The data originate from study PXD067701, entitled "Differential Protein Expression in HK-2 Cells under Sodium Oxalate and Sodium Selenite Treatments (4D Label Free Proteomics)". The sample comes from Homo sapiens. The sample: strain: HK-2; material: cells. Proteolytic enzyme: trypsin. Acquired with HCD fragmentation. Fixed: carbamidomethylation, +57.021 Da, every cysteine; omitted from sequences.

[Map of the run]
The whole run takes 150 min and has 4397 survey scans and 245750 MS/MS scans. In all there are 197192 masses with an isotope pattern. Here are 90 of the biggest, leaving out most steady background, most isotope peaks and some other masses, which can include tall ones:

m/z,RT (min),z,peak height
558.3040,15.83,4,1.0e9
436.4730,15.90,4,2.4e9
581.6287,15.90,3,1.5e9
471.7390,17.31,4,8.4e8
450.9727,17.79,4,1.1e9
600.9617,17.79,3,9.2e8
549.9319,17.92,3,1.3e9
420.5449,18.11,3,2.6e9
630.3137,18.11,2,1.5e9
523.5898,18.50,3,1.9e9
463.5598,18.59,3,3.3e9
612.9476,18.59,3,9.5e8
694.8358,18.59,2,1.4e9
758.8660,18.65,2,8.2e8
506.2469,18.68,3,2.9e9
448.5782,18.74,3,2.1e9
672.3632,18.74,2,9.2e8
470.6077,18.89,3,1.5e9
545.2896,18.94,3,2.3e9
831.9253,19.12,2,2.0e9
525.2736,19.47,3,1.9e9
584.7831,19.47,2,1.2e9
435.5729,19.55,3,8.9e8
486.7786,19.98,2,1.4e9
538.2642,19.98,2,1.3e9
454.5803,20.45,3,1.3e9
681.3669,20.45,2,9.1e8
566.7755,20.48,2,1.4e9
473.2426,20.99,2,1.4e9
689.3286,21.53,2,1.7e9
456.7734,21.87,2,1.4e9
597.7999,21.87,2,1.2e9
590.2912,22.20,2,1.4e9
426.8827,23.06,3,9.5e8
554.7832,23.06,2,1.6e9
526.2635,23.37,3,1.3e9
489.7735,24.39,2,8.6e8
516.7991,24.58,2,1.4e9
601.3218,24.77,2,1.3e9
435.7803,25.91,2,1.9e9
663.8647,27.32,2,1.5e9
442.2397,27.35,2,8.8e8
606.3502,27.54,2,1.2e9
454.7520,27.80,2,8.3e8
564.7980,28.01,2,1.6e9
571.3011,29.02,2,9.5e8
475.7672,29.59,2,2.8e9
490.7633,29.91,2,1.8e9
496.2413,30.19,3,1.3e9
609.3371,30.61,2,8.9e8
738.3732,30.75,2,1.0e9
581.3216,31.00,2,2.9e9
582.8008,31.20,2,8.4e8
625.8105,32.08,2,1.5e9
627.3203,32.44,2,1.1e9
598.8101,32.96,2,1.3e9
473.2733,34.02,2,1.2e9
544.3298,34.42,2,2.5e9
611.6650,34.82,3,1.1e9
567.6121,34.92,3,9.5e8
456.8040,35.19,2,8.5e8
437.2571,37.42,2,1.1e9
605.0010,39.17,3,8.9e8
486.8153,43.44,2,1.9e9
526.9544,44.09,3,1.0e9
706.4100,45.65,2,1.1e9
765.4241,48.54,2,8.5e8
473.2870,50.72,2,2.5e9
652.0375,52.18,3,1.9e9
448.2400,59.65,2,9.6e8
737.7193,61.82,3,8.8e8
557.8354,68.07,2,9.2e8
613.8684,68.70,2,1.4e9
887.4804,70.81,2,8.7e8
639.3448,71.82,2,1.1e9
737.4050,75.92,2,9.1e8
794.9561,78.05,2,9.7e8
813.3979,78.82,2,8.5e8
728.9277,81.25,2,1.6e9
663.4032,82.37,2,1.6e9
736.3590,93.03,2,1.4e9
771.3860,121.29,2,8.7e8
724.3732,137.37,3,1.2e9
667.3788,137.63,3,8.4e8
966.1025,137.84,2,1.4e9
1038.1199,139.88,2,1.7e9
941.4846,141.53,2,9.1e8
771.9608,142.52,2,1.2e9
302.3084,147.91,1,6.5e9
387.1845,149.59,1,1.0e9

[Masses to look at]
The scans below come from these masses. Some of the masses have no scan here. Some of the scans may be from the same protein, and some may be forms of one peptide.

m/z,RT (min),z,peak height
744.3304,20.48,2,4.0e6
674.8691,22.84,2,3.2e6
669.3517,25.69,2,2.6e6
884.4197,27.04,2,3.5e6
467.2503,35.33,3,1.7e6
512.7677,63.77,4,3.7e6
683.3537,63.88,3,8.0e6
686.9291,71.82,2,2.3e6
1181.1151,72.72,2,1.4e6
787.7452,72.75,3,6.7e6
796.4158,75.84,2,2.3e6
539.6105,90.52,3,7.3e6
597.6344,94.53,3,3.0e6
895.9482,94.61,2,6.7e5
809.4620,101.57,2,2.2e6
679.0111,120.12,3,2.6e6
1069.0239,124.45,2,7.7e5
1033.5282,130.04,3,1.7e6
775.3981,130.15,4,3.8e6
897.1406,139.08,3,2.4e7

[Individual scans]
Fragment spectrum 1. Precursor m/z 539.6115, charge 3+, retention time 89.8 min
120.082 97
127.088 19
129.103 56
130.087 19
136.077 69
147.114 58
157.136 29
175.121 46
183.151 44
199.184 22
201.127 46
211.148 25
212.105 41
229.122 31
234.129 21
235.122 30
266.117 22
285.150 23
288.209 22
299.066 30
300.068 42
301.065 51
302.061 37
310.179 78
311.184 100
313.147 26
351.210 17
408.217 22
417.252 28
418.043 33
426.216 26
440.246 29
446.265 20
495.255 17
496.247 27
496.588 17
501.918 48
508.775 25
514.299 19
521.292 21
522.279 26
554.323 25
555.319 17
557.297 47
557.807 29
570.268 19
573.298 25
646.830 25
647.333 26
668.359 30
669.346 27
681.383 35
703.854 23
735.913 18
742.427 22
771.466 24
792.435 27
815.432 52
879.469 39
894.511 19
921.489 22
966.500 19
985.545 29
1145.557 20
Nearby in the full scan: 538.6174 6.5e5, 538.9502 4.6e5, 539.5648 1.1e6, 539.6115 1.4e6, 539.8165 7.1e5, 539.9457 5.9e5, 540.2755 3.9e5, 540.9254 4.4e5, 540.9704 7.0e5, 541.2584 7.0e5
Interpretation: LPNFCGIFNHLER
Probability correct: 0.90
Competing matches: nothing close
From: KH domain-containing RNA-binding protein QKI (QKI, Q96PU8)
Fragment annotation: y1 +R (175.121), y3 +LE (417.252), y5 +NH (668.359), y6 +F (815.432), y6 2+ (408.217), y8 +GI (985.545), y9 +C (1145.557), y9 2+ (573.298), y10 2+ +F (646.830), y11 2+ +N (703.854), y12 3+ +P (501.918), b2 +LP (211.148), a2 (183.151), imm. F (120.082), y10 2+ iso1 (647.333)

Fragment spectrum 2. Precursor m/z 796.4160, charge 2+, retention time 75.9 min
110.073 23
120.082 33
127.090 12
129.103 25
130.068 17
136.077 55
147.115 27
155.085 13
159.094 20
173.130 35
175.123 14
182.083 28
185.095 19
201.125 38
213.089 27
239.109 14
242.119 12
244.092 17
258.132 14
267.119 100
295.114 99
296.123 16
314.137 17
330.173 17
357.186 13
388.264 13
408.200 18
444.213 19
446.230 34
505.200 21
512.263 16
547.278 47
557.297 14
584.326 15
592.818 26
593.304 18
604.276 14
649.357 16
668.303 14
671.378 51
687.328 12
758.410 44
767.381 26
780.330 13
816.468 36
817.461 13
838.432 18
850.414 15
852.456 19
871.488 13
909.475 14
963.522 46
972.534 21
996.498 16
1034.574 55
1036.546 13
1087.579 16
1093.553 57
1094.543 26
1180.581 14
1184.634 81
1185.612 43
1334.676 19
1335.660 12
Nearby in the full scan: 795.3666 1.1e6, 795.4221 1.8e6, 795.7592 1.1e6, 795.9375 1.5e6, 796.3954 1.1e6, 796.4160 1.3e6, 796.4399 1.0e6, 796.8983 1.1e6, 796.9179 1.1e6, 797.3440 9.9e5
Interpretation: MYLPDTLSPADQLK
Probability correct: 0.99
Competing matches: nothing close
From: Mitochondrial proton/calcium exchanger protein (LETM1, O95202)
Fragment annotation: y1 +K (147.115), y3 +QL (388.264), y6 +PAD (671.378), y7 +S (758.410), y8 +L (871.488), y9 +T (972.534), y10 +D (1087.579), y11 +P (1184.634), y11 2+ (592.818), y12 2+ +L (649.357), b2 +MY (295.114), b3 +L (408.200), y1-H2O (129.103), y5-NH3 (557.297), a2 (267.119), internal-PDT (314.137), imm. Y (136.077)

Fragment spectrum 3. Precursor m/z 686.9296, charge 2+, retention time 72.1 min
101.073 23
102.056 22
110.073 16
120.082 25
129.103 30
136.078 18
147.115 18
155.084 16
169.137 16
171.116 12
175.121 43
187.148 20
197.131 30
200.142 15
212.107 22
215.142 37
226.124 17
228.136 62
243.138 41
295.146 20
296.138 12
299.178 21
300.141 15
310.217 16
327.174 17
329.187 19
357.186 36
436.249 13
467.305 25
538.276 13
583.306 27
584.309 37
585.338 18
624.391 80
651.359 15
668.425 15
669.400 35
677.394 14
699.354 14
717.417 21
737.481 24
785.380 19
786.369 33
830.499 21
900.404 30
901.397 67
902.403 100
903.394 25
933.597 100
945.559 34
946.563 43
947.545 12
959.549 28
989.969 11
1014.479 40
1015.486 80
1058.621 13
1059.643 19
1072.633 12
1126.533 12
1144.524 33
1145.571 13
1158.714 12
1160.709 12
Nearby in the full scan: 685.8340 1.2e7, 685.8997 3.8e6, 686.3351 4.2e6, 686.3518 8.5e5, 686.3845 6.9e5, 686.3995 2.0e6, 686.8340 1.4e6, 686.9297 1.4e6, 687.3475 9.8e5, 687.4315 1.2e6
Interpretation: ITGPAPVLPPAALR
Probability correct: 0.85
Competing matches: nothing close
From: KH domain-containing RNA-binding protein QKI (QKI, Q96PU8)
Fragment annotation: y1 +R (175.121), y6 (624.391), y7 +L (737.481), y9 +PV (933.597), y9 2+ (467.305), y12 +GPA (1158.714), b2 +IT (215.142), b2-H2O (197.131), a2 (187.148)

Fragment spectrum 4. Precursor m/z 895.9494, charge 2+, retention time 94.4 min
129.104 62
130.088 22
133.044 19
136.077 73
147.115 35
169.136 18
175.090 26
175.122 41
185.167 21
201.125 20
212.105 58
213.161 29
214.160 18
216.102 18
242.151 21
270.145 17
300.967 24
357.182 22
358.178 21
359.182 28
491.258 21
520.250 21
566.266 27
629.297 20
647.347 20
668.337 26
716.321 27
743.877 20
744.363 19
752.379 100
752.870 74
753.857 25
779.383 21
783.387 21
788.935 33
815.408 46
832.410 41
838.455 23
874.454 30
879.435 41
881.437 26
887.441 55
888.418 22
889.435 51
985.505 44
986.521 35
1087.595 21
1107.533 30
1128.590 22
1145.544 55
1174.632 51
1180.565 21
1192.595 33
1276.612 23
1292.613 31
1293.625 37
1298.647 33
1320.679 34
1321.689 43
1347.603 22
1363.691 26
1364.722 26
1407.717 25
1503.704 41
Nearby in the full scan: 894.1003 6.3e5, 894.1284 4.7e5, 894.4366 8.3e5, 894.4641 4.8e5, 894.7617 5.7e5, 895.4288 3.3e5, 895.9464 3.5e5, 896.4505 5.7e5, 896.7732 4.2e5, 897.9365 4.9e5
Interpretation: SSLPNFCGIFNHLER
Probability correct: 0.99
Competing matches: nothing close
From: KH domain-containing RNA-binding protein QKI (QKI, Q96PU8)
Fragment annotation: y1 +R (175.122), y5 (668.337), y6 +F (815.408), y8 +GI (985.505), y9 +C (1145.544), y10 +F (1292.613), y12 +PN (1503.704), b13 2+ (744.363), b3-H2O (270.145), b6-NH3 (629.297), y10 iso1 (1293.625)

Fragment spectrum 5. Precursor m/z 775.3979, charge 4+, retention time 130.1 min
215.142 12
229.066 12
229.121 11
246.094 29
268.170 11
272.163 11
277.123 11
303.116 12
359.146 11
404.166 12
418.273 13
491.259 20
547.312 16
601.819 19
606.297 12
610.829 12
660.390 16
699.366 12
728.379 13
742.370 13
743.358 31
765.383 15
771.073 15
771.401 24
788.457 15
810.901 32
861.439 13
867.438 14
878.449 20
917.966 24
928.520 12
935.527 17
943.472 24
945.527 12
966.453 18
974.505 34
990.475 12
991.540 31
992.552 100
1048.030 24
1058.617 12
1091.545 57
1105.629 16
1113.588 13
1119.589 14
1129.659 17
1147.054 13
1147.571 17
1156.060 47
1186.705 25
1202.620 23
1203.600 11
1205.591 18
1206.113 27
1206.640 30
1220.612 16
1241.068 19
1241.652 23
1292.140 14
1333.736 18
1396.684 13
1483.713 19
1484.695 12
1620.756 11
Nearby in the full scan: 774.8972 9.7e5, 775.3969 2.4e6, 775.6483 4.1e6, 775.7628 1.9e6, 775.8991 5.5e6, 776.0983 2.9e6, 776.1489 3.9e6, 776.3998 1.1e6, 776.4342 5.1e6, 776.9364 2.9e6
Interpretation: MNGTLTAVESFLTIHSGPEGLSIHDGTWK
Probability correct: 0.99
Competing matches: nothing close
From: Saccharopine dehydrogenase-like oxidoreductase (SCCPDH, Q8NBX0)
Fragment annotation: y4 (491.259), y5 +D (606.297), y6 +H (743.358), y8 +SI (943.472), y10 +GL (1113.588), y13 +GPE (1396.684), y14 +S (1483.713), y14 2+ (742.370), y15 +H (1620.756), y15 2+ (810.901), y16 2+ +I (867.438), y17 2+ +T (917.966), y18 2+ +L (974.505), y19 2+ +F (1048.030), y20 2+ +S (1091.545), y21 2+ +E (1156.060), y22 2+ +V (1205.591), y24 3+ +TA (861.439), b2 +MN (246.094), b3 +G (303.116), b4 +T (404.166), y21-H2O 2+ (1147.054), y21-NH3 2+ (1147.571), b2-NH3 (229.066), internal-TL (215.142), internal-VE (229.121), internal-GTL (272.163)

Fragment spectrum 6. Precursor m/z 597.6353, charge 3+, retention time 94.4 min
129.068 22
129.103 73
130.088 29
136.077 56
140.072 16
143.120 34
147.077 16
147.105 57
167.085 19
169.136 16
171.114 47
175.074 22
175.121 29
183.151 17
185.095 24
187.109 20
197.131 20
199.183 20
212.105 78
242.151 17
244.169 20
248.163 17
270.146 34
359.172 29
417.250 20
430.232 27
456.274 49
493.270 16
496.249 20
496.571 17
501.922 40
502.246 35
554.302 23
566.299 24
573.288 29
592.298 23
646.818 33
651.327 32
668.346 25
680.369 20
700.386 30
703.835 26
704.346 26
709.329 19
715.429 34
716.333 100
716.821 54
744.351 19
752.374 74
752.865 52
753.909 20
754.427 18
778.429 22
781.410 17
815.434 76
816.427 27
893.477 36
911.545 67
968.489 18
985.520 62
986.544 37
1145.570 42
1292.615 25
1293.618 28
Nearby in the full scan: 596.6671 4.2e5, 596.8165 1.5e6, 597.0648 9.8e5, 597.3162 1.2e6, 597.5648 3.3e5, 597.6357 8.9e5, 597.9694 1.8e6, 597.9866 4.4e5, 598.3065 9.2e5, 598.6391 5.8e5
Same neutral mass as scan 4, in a different charge state and at about the same time. Recurring here: that scan's b13 2+, y1, y5, y8, y9 and y10.
Interpretation: SSLPNFCGIFNHLER
Probability correct: 0.99
Competing matches: nothing close
From: KH domain-containing RNA-binding protein QKI (QKI, Q96PU8)
Fragment annotation: y1 +R (175.121), y3 +LE (417.250), y4 +H (554.302), y5 +N (668.346), y6 +F (815.434), y8 +GI (985.520), y8 2+ (493.270), y9 +C (1145.570), y9 2+ (573.288), y10 +F (1292.615), y10 2+ (646.818), y11 2+ +N (703.835), y12 2+ +P (752.374), b2 +SS (175.074), b13 2+ (744.351), y5-NH3 (651.327), y8-NH3 (968.489), b3-H2O (270.146), a2 (147.077), internal-PNF (359.172), y10 iso1 (1293.618)

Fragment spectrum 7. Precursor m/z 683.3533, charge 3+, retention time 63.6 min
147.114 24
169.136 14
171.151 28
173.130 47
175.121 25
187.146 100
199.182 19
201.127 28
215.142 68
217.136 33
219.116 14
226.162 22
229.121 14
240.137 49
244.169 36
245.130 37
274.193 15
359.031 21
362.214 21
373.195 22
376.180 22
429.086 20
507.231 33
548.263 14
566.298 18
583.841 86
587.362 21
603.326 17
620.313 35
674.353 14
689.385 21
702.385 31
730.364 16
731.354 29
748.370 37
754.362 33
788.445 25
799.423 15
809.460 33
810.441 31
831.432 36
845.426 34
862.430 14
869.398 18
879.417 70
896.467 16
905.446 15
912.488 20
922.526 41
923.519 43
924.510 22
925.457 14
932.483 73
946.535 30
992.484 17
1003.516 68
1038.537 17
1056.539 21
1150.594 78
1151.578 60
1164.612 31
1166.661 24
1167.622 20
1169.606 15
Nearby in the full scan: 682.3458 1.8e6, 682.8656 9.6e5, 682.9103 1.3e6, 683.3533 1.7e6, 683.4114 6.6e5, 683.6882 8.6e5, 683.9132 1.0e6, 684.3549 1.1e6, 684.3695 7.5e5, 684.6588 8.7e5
Interpretation: EKPKPTPDYLMQLMNDK
Probability correct: 0.90
Competing matches: nothing close
From: KH domain-containing RNA-binding protein QKI (QKI, Q96PU8)
Fragment annotation: y1 +K (147.114), y3 +ND (376.180), y4 +M (507.231), y5 +L (620.313), y6 +Q (748.370), y7 +M (879.417), y8 +L (992.484), b9 (1056.539), b10 +L (1169.606), y6-H2O (730.364), y6-NH3 (731.354), b2-H2O (240.137), b9-H2O (1038.537)

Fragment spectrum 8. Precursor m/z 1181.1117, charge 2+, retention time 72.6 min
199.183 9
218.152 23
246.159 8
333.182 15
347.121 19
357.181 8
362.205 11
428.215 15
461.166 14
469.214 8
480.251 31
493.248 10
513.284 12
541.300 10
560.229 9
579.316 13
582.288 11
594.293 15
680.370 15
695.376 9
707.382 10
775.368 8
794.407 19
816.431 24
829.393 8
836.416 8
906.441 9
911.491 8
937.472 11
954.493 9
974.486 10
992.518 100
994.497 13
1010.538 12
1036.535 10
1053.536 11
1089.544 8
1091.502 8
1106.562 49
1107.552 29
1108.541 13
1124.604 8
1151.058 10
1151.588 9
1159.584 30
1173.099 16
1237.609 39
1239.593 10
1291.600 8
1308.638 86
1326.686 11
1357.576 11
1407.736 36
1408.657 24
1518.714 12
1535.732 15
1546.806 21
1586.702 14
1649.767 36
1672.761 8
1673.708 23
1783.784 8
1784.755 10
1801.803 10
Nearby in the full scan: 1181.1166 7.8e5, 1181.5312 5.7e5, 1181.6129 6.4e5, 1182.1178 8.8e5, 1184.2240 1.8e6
Interpretation: LIGDAAKNQVAM(+15.99)NPQNTVFDAK
Probability correct: 0.90
Competing matches: nothing close
From: Heat shock 70 kDa protein 1-like (HSPA1L, P34931)
Fragment annotation: y2 +AK (218.152), y3 +D (333.182), y4 +F (480.251), y5 +V (579.316), y6 +T (680.370), y7 +N (794.407), b6 (541.300), b9 +KNQ (911.491), y17-H2O 2+ (937.472), a2 (199.183)

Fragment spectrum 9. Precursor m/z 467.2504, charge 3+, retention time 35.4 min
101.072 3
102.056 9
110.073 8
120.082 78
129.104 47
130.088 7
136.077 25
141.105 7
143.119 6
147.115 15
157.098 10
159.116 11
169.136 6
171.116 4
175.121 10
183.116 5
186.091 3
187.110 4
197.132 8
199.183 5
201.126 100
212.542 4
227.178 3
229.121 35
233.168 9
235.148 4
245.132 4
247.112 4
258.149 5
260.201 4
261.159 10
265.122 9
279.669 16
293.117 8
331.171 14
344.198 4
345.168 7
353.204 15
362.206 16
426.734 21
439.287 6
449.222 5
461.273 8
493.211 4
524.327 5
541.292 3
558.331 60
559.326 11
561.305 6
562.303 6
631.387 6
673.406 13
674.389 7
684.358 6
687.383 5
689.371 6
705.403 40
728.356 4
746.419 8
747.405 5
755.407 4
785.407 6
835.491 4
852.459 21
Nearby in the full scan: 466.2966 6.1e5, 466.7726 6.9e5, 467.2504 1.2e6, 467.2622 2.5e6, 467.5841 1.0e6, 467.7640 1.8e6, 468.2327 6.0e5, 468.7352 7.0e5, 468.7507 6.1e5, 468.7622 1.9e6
Interpretation: GVEYVPACLVHR
Probability correct: 0.65
Competing matches: nothing close
From: Surfeit locus protein 2 (SURF2, Q15527), if the peptide is right
Fragment annotation: y1 +R (175.121), y4 +LVH (524.327), y5 +C (684.358), y6 +A (755.407), y7 +P (852.459), y7 2+ (426.734), b2 +GV (157.098), a2 (129.104), a3 (258.149), imm. E (102.056), imm. H (110.073), imm. Y (136.077)

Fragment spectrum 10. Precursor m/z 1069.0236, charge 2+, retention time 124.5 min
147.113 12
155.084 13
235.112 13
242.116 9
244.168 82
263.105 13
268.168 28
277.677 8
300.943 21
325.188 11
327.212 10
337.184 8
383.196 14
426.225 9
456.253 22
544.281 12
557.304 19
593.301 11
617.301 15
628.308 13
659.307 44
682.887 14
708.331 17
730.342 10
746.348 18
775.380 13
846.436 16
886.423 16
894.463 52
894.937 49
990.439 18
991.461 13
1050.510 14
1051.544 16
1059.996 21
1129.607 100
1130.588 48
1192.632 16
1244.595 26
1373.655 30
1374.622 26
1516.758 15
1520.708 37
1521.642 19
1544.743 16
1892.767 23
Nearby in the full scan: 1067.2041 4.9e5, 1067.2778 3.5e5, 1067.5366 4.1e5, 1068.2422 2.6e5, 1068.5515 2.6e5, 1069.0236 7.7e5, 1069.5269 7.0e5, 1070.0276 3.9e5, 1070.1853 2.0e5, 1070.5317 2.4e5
Interpretation: DFSPGLFEDPSVAFATPDPK
Probability correct: 0.99
Competing matches: nothing close
From: Retinoic acid-induced protein 1 (RAI1, Q7Z5J4)
Fragment annotation: y1 +K (147.113), y2 +P (244.168), y4 +PD (456.253), y5 +T (557.304), y8 +AFA (846.436), y11 +PSV (1129.607), y12 +D (1244.595), y13 +E (1373.655), y14 +F (1520.708), y17 2+ +PGL (894.463), b2 +DF (263.105), b6 (617.301), b7-H2O (746.348), b9-H2O (990.439), a2 (235.112), precursor-H2O 2+ (1059.996), internal-PG (155.084), internal-SPG (242.116), internal-PGL (268.168), internal-PGLFE (544.281), internal-PGLFED (659.307)

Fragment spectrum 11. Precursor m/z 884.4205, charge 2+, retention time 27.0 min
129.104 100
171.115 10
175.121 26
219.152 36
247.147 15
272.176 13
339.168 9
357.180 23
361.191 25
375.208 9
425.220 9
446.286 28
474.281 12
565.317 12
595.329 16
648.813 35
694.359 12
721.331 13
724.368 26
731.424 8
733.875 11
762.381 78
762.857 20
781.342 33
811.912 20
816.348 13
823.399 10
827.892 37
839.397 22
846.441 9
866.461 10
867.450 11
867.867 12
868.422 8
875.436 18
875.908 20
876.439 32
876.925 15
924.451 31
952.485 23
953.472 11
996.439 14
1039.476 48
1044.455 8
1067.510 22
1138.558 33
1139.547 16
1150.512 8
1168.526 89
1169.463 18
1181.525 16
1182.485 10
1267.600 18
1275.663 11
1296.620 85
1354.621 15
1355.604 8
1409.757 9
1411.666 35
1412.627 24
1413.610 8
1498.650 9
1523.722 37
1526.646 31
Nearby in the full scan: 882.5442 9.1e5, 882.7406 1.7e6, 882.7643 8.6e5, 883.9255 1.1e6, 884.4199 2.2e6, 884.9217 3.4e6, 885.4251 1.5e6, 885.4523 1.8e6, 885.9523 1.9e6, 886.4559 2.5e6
Interpretation: VAVGPYGQSQPSCFDR
Probability correct: 0.75
Competing matches: nothing close
From: Reactive oxygen species modulator 1 (ROMO1, P60602), if the peptide is right
Fragment annotation: y1 +R (175.121), y6 (781.342), y8 +SQ (996.439), y10 +GQ (1181.525), y12 2+ +PY (721.331), y13 +G (1498.650), b2 +VA (171.115), b11-NH3 (1067.510), precursor-NH3 2+ (875.908)

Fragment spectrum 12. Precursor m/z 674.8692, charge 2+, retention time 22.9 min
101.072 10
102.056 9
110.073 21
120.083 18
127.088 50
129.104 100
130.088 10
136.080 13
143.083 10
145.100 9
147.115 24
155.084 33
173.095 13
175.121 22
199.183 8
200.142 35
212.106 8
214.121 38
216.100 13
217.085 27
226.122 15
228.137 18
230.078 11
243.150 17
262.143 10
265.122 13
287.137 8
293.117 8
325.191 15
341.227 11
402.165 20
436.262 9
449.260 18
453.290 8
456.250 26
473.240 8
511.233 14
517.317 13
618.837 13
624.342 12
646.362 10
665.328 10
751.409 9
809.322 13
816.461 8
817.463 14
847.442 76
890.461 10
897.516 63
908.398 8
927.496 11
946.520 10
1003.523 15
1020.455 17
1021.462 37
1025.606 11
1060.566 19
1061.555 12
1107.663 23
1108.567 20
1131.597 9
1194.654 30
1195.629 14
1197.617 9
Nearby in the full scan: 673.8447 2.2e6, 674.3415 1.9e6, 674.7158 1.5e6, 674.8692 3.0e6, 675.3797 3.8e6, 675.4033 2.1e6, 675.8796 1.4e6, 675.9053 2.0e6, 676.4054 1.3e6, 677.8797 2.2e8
Interpretation: GPPGLTTTPAPPDK
Probability correct: 0.80
Competing matches: nothing close
From: Retinoic acid-induced protein 1 (RAI1, Q7Z5J4), if the peptide is right
Fragment annotation: y1 +K (147.115), y2 +D (262.143), y4 +PP (456.250), y9 (927.496), y12 +PGL (1194.654), y13 2+ +P (646.362), b2 +GP (155.084), b7 (624.342), y1-H2O (129.104), y1-NH3 (130.088), a2 (127.088)

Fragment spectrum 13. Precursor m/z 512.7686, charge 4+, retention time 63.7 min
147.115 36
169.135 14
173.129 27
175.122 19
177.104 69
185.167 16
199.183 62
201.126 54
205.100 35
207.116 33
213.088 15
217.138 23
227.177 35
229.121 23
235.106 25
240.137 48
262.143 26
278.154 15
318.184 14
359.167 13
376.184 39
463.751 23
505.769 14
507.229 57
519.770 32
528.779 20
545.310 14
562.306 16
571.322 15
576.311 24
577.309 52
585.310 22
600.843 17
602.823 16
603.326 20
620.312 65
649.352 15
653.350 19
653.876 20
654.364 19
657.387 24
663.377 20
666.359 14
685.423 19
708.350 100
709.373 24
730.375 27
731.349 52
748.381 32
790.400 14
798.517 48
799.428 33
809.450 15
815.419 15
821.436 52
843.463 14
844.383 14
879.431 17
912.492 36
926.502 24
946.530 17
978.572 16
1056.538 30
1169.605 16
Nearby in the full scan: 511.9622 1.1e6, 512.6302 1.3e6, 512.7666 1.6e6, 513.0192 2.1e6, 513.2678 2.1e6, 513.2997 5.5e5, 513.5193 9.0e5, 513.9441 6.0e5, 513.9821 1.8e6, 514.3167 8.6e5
Same neutral mass as scan 7, in a different charge state and at about the same time. Shared peaks include scan 7's b9, b10, y1, y3, y4, y5 and y6.
Interpretation: EKPKPTPDYLMQLMNDK
Probability correct: 0.90
Competing matches: nothing close
From: KH domain-containing RNA-binding protein QKI (QKI, Q96PU8)
Fragment annotation: y1 +K (147.115), y2 +D (262.143), y3 +N (376.184), y4 +M (507.229), y5 +L (620.312), y6 +Q (748.381), b9 (1056.538), b9 2+ (528.779), b10 +L (1169.605), b10 2+ (585.310), y6-NH3 (731.349), b2-H2O (240.137), b6-H2O (663.377), b9-H2O 2+ (519.770), b10-H2O 2+ (576.311)

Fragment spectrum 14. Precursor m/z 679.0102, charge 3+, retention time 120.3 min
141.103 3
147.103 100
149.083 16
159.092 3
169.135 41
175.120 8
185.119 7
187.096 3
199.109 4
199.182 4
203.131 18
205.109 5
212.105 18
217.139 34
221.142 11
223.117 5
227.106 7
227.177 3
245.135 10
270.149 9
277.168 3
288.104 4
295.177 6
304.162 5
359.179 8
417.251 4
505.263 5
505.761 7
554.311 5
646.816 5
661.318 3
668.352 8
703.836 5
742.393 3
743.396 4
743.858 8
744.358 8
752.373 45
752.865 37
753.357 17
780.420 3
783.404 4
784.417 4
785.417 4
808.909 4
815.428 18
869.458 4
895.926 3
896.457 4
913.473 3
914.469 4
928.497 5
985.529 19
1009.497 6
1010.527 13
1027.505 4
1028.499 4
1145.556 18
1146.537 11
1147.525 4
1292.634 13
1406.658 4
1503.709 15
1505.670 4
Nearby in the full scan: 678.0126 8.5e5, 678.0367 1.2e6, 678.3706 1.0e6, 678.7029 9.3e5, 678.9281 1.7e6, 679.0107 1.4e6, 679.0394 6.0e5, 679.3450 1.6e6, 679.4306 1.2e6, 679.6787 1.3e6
Compared with scan 4, the neutral mass is about 244.12 Da heavier. Shared peaks include scan 4's y1, y5, y9, y10 and y12.
Interpretation: LMSSLPNFCGIFNHLER
Probability correct: 0.99
Competing matches: nothing close
From: KH domain-containing RNA-binding protein QKI (QKI, Q96PU8)
Fragment annotation: y1 +R (175.120), y2 +E (304.162), y3 +L (417.251), y4 +H (554.311), y5 +N (668.352), y6 +F (815.428), y7 +I (928.497), y8 +G (985.529), y9 +C (1145.556), y10 +F (1292.634), y10 2+ (646.816), y11 +N (1406.658), y11 2+ (703.836), y12 +P (1503.709), y12 2+ (752.373), y13 2+ +L (808.909), y15 2+ +SS (895.926), b2 +LM (245.135), y12-NH3 2+ (743.858), a2 (217.139), y12-NH3 2+ iso1 (744.358)

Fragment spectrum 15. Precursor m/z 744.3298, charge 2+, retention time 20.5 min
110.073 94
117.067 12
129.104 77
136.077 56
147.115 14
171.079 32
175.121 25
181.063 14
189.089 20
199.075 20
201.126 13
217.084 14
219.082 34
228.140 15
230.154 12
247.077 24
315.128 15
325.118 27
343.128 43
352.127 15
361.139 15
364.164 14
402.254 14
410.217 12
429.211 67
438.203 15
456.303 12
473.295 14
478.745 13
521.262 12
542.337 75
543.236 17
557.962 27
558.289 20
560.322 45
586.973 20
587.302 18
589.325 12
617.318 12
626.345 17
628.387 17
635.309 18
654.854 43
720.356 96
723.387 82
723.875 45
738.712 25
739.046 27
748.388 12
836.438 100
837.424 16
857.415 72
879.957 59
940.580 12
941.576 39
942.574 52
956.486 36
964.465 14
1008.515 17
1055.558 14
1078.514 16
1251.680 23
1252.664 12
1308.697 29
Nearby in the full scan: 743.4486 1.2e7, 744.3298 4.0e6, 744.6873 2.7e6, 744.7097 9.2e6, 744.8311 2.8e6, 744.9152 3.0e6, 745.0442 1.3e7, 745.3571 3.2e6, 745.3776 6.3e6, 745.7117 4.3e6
Interpretation: DMYNDTLNGSTEK
Probability correct: 0.90
Competing matches: nothing close
From: KH domain-containing RNA-binding protein QKI (QKI, Q96PU8)
Fragment annotation: y1 +K (147.115), y5 (521.262), y6 +N (635.309), y7 +L (748.388), y9 +DT (964.465), y10 +N (1078.514), b2 +DM (247.077), y1-H2O (129.104), a2 (219.082), imm. Y (136.077)

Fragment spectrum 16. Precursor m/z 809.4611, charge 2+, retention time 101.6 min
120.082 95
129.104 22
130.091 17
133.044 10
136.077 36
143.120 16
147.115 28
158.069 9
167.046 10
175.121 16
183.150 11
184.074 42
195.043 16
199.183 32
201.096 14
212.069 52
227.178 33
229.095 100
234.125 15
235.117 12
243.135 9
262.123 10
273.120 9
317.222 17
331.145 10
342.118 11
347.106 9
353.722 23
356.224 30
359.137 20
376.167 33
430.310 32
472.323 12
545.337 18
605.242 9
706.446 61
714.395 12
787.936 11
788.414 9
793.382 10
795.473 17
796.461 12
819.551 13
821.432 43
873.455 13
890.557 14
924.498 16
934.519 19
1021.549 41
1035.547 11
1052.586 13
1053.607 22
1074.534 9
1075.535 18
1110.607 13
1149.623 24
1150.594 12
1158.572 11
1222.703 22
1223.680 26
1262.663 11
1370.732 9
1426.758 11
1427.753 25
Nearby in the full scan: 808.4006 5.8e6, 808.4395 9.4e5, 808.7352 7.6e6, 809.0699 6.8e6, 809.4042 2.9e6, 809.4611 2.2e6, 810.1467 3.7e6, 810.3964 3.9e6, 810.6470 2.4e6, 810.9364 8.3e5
Interpretation: LLELQSIGTNNFLR
Probability correct: 0.90
Competing matches: nothing close
From: Mitochondrial proton/calcium exchanger protein (LETM1, O95202)
Fragment annotation: y1 +R (175.121), y7 (821.432), y8 +I (934.519), y9 +S (1021.549), y10 +Q (1149.623), b2 +LL (227.178), b3 +E (356.224), b10-NH3 (1052.586), b13-NH3 (1426.758), a2 (199.183), internal-GTN (273.120), imm. F (120.082)
Further peaks fit a co-eluting peptide: NNFSDTGNFGFGIQEHIDLGIK (3+, m/z 808.40): y1 (147.115), b2 (229.095), y3 (317.222), b3 (376.167), y4 (430.310), y5 (545.337)

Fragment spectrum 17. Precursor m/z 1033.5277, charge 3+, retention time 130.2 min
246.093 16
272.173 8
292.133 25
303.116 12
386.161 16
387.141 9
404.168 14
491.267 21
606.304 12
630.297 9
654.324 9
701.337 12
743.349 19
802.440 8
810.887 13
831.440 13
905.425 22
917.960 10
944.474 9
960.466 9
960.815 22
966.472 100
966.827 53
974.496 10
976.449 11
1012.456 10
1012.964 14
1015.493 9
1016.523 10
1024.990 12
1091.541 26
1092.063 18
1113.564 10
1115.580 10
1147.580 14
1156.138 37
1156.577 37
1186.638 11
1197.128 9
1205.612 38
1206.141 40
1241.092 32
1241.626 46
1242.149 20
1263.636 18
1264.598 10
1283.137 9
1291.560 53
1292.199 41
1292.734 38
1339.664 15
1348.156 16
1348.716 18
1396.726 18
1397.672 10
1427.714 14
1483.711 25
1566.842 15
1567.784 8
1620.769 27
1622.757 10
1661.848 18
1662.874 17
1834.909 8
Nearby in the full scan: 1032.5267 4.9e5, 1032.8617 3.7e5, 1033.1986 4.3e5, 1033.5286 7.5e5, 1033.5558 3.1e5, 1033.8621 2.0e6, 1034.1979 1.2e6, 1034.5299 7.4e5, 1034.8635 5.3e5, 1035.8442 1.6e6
The same neutral mass as scan 5, at another charge and at about the same time. Recurring here: that scan's y10, y14, y15, y15 2+, y17 2+, y18 2+, y20 2+ and y22 2+.
Interpretation: MNGTLTAVESFLTIHSGPEGLSIHDGTWK
Probability correct: 0.90
Competing matches: nothing close
From: Saccharopine dehydrogenase-like oxidoreductase (SCCPDH, Q8NBX0)
Fragment annotation: y4 (491.267), y6 +HD (743.349), y10 (1113.564), y12 +PE (1339.664), y14 +SG (1483.711), y15 +H (1620.769), y15 2+ (810.887), y17 +TI (1834.909), y17 2+ (917.960), y18 2+ +L (974.496), y20 2+ +SF (1091.541), y22 2+ +VE (1205.612), b2 +MN (246.093), b3 +G (303.116), b4 +T (404.168), y21-NH3 2+ (1147.580), y24-NH3 2+ (1283.137)

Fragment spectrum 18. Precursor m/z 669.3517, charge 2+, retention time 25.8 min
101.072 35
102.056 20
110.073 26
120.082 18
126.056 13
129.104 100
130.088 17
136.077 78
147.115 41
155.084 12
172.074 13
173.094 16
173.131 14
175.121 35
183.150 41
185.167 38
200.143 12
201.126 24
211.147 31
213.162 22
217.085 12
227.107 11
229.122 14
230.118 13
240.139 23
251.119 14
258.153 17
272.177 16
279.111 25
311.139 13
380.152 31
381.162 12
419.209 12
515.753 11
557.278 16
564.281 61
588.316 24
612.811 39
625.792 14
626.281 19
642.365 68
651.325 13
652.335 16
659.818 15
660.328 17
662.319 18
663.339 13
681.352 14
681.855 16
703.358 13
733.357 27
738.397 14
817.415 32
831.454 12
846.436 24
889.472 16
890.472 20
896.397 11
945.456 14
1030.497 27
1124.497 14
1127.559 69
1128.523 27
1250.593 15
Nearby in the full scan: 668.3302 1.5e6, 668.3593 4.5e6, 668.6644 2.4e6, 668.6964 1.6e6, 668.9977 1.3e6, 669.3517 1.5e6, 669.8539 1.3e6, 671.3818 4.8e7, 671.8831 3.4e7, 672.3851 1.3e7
Interpretation: LPPPETPDACLK
Probability correct: 0.90
Competing matches: nothing close
From: Retinoic acid-induced protein 1 (RAI1, Q7Z5J4)
Fragment annotation: y1 +K (147.115), y6 (703.358), y9 +PET (1030.497), y9 2+ (515.753), y10 +P (1127.559), y10 2+ (564.281), y11 2+ +P (612.811), b2 +LP (211.147), y1-H2O (129.104), y1-NH3 (130.088), a2 (183.150), imm. E (102.056)

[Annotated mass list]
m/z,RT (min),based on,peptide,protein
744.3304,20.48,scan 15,DMYNDTLNGSTEK,QKI
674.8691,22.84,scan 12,GPPGLTTTPAPPDK (uncertain),"RAI1, if the peptide is right"
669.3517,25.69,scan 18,LPPPETPDACLK,RAI1
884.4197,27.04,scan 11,VAVGPYGQSQPSCFDR (uncertain),"ROMO1, if the peptide is right"
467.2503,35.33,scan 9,GVEYVPACLVHR (uncertain),"SURF2, if the peptide is right"
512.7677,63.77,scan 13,EKPKPTPDYLMQLMNDK,QKI
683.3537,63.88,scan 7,EKPKPTPDYLMQLMNDK,QKI
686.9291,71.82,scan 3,ITGPAPVLPPAALR,QKI
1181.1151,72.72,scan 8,LIGDAAKNQVAM(+15.99)NPQNTVFDAK,HSPA1L
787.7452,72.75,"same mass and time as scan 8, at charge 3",LIGDAAKNQVAM(+15.99)NPQNTVFDAK,HSPA1L
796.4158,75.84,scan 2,MYLPDTLSPADQLK,LETM1
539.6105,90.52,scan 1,LPNFCGIFNHLER,QKI
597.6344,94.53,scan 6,SSLPNFCGIFNHLER,QKI
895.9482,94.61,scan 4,SSLPNFCGIFNHLER,QKI
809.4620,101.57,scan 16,LLELQSIGTNNFLR,LETM1
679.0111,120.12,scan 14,LMSSLPNFCGIFNHLER,QKI
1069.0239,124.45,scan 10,DFSPGLFEDPSVAFATPDPK,RAI1
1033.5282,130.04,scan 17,MNGTLTAVESFLTIHSGPEGLSIHDGTWK,SCCPDH
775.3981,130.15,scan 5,MNGTLTAVESFLTIHSGPEGLSIHDGTWK,SCCPDH
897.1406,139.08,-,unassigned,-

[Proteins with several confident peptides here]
- Scans 1, 3, 4, 6, 7, 13, 14 and 15: 6 peptides of KH domain-containing RNA-binding protein QKI (QKI, Q96PU8). These scans cover residues 9-25, 27-43, 55-67 and 229-242 of its 341 residues.
- Scans 2 and 16: 2 peptides of Mitochondrial proton/calcium exchanger protein (LETM1, O95202). These scans cover residues 332-345 and 421-434 of its 739 residues.
- Scans 10 and 18: 2 peptides of Retinoic acid-induced protein 1 (RAI1, Q7Z5J4). These scans cover residues 681-700 and 1292-1303 of its 1906 residues. Scan 12 may belong here too.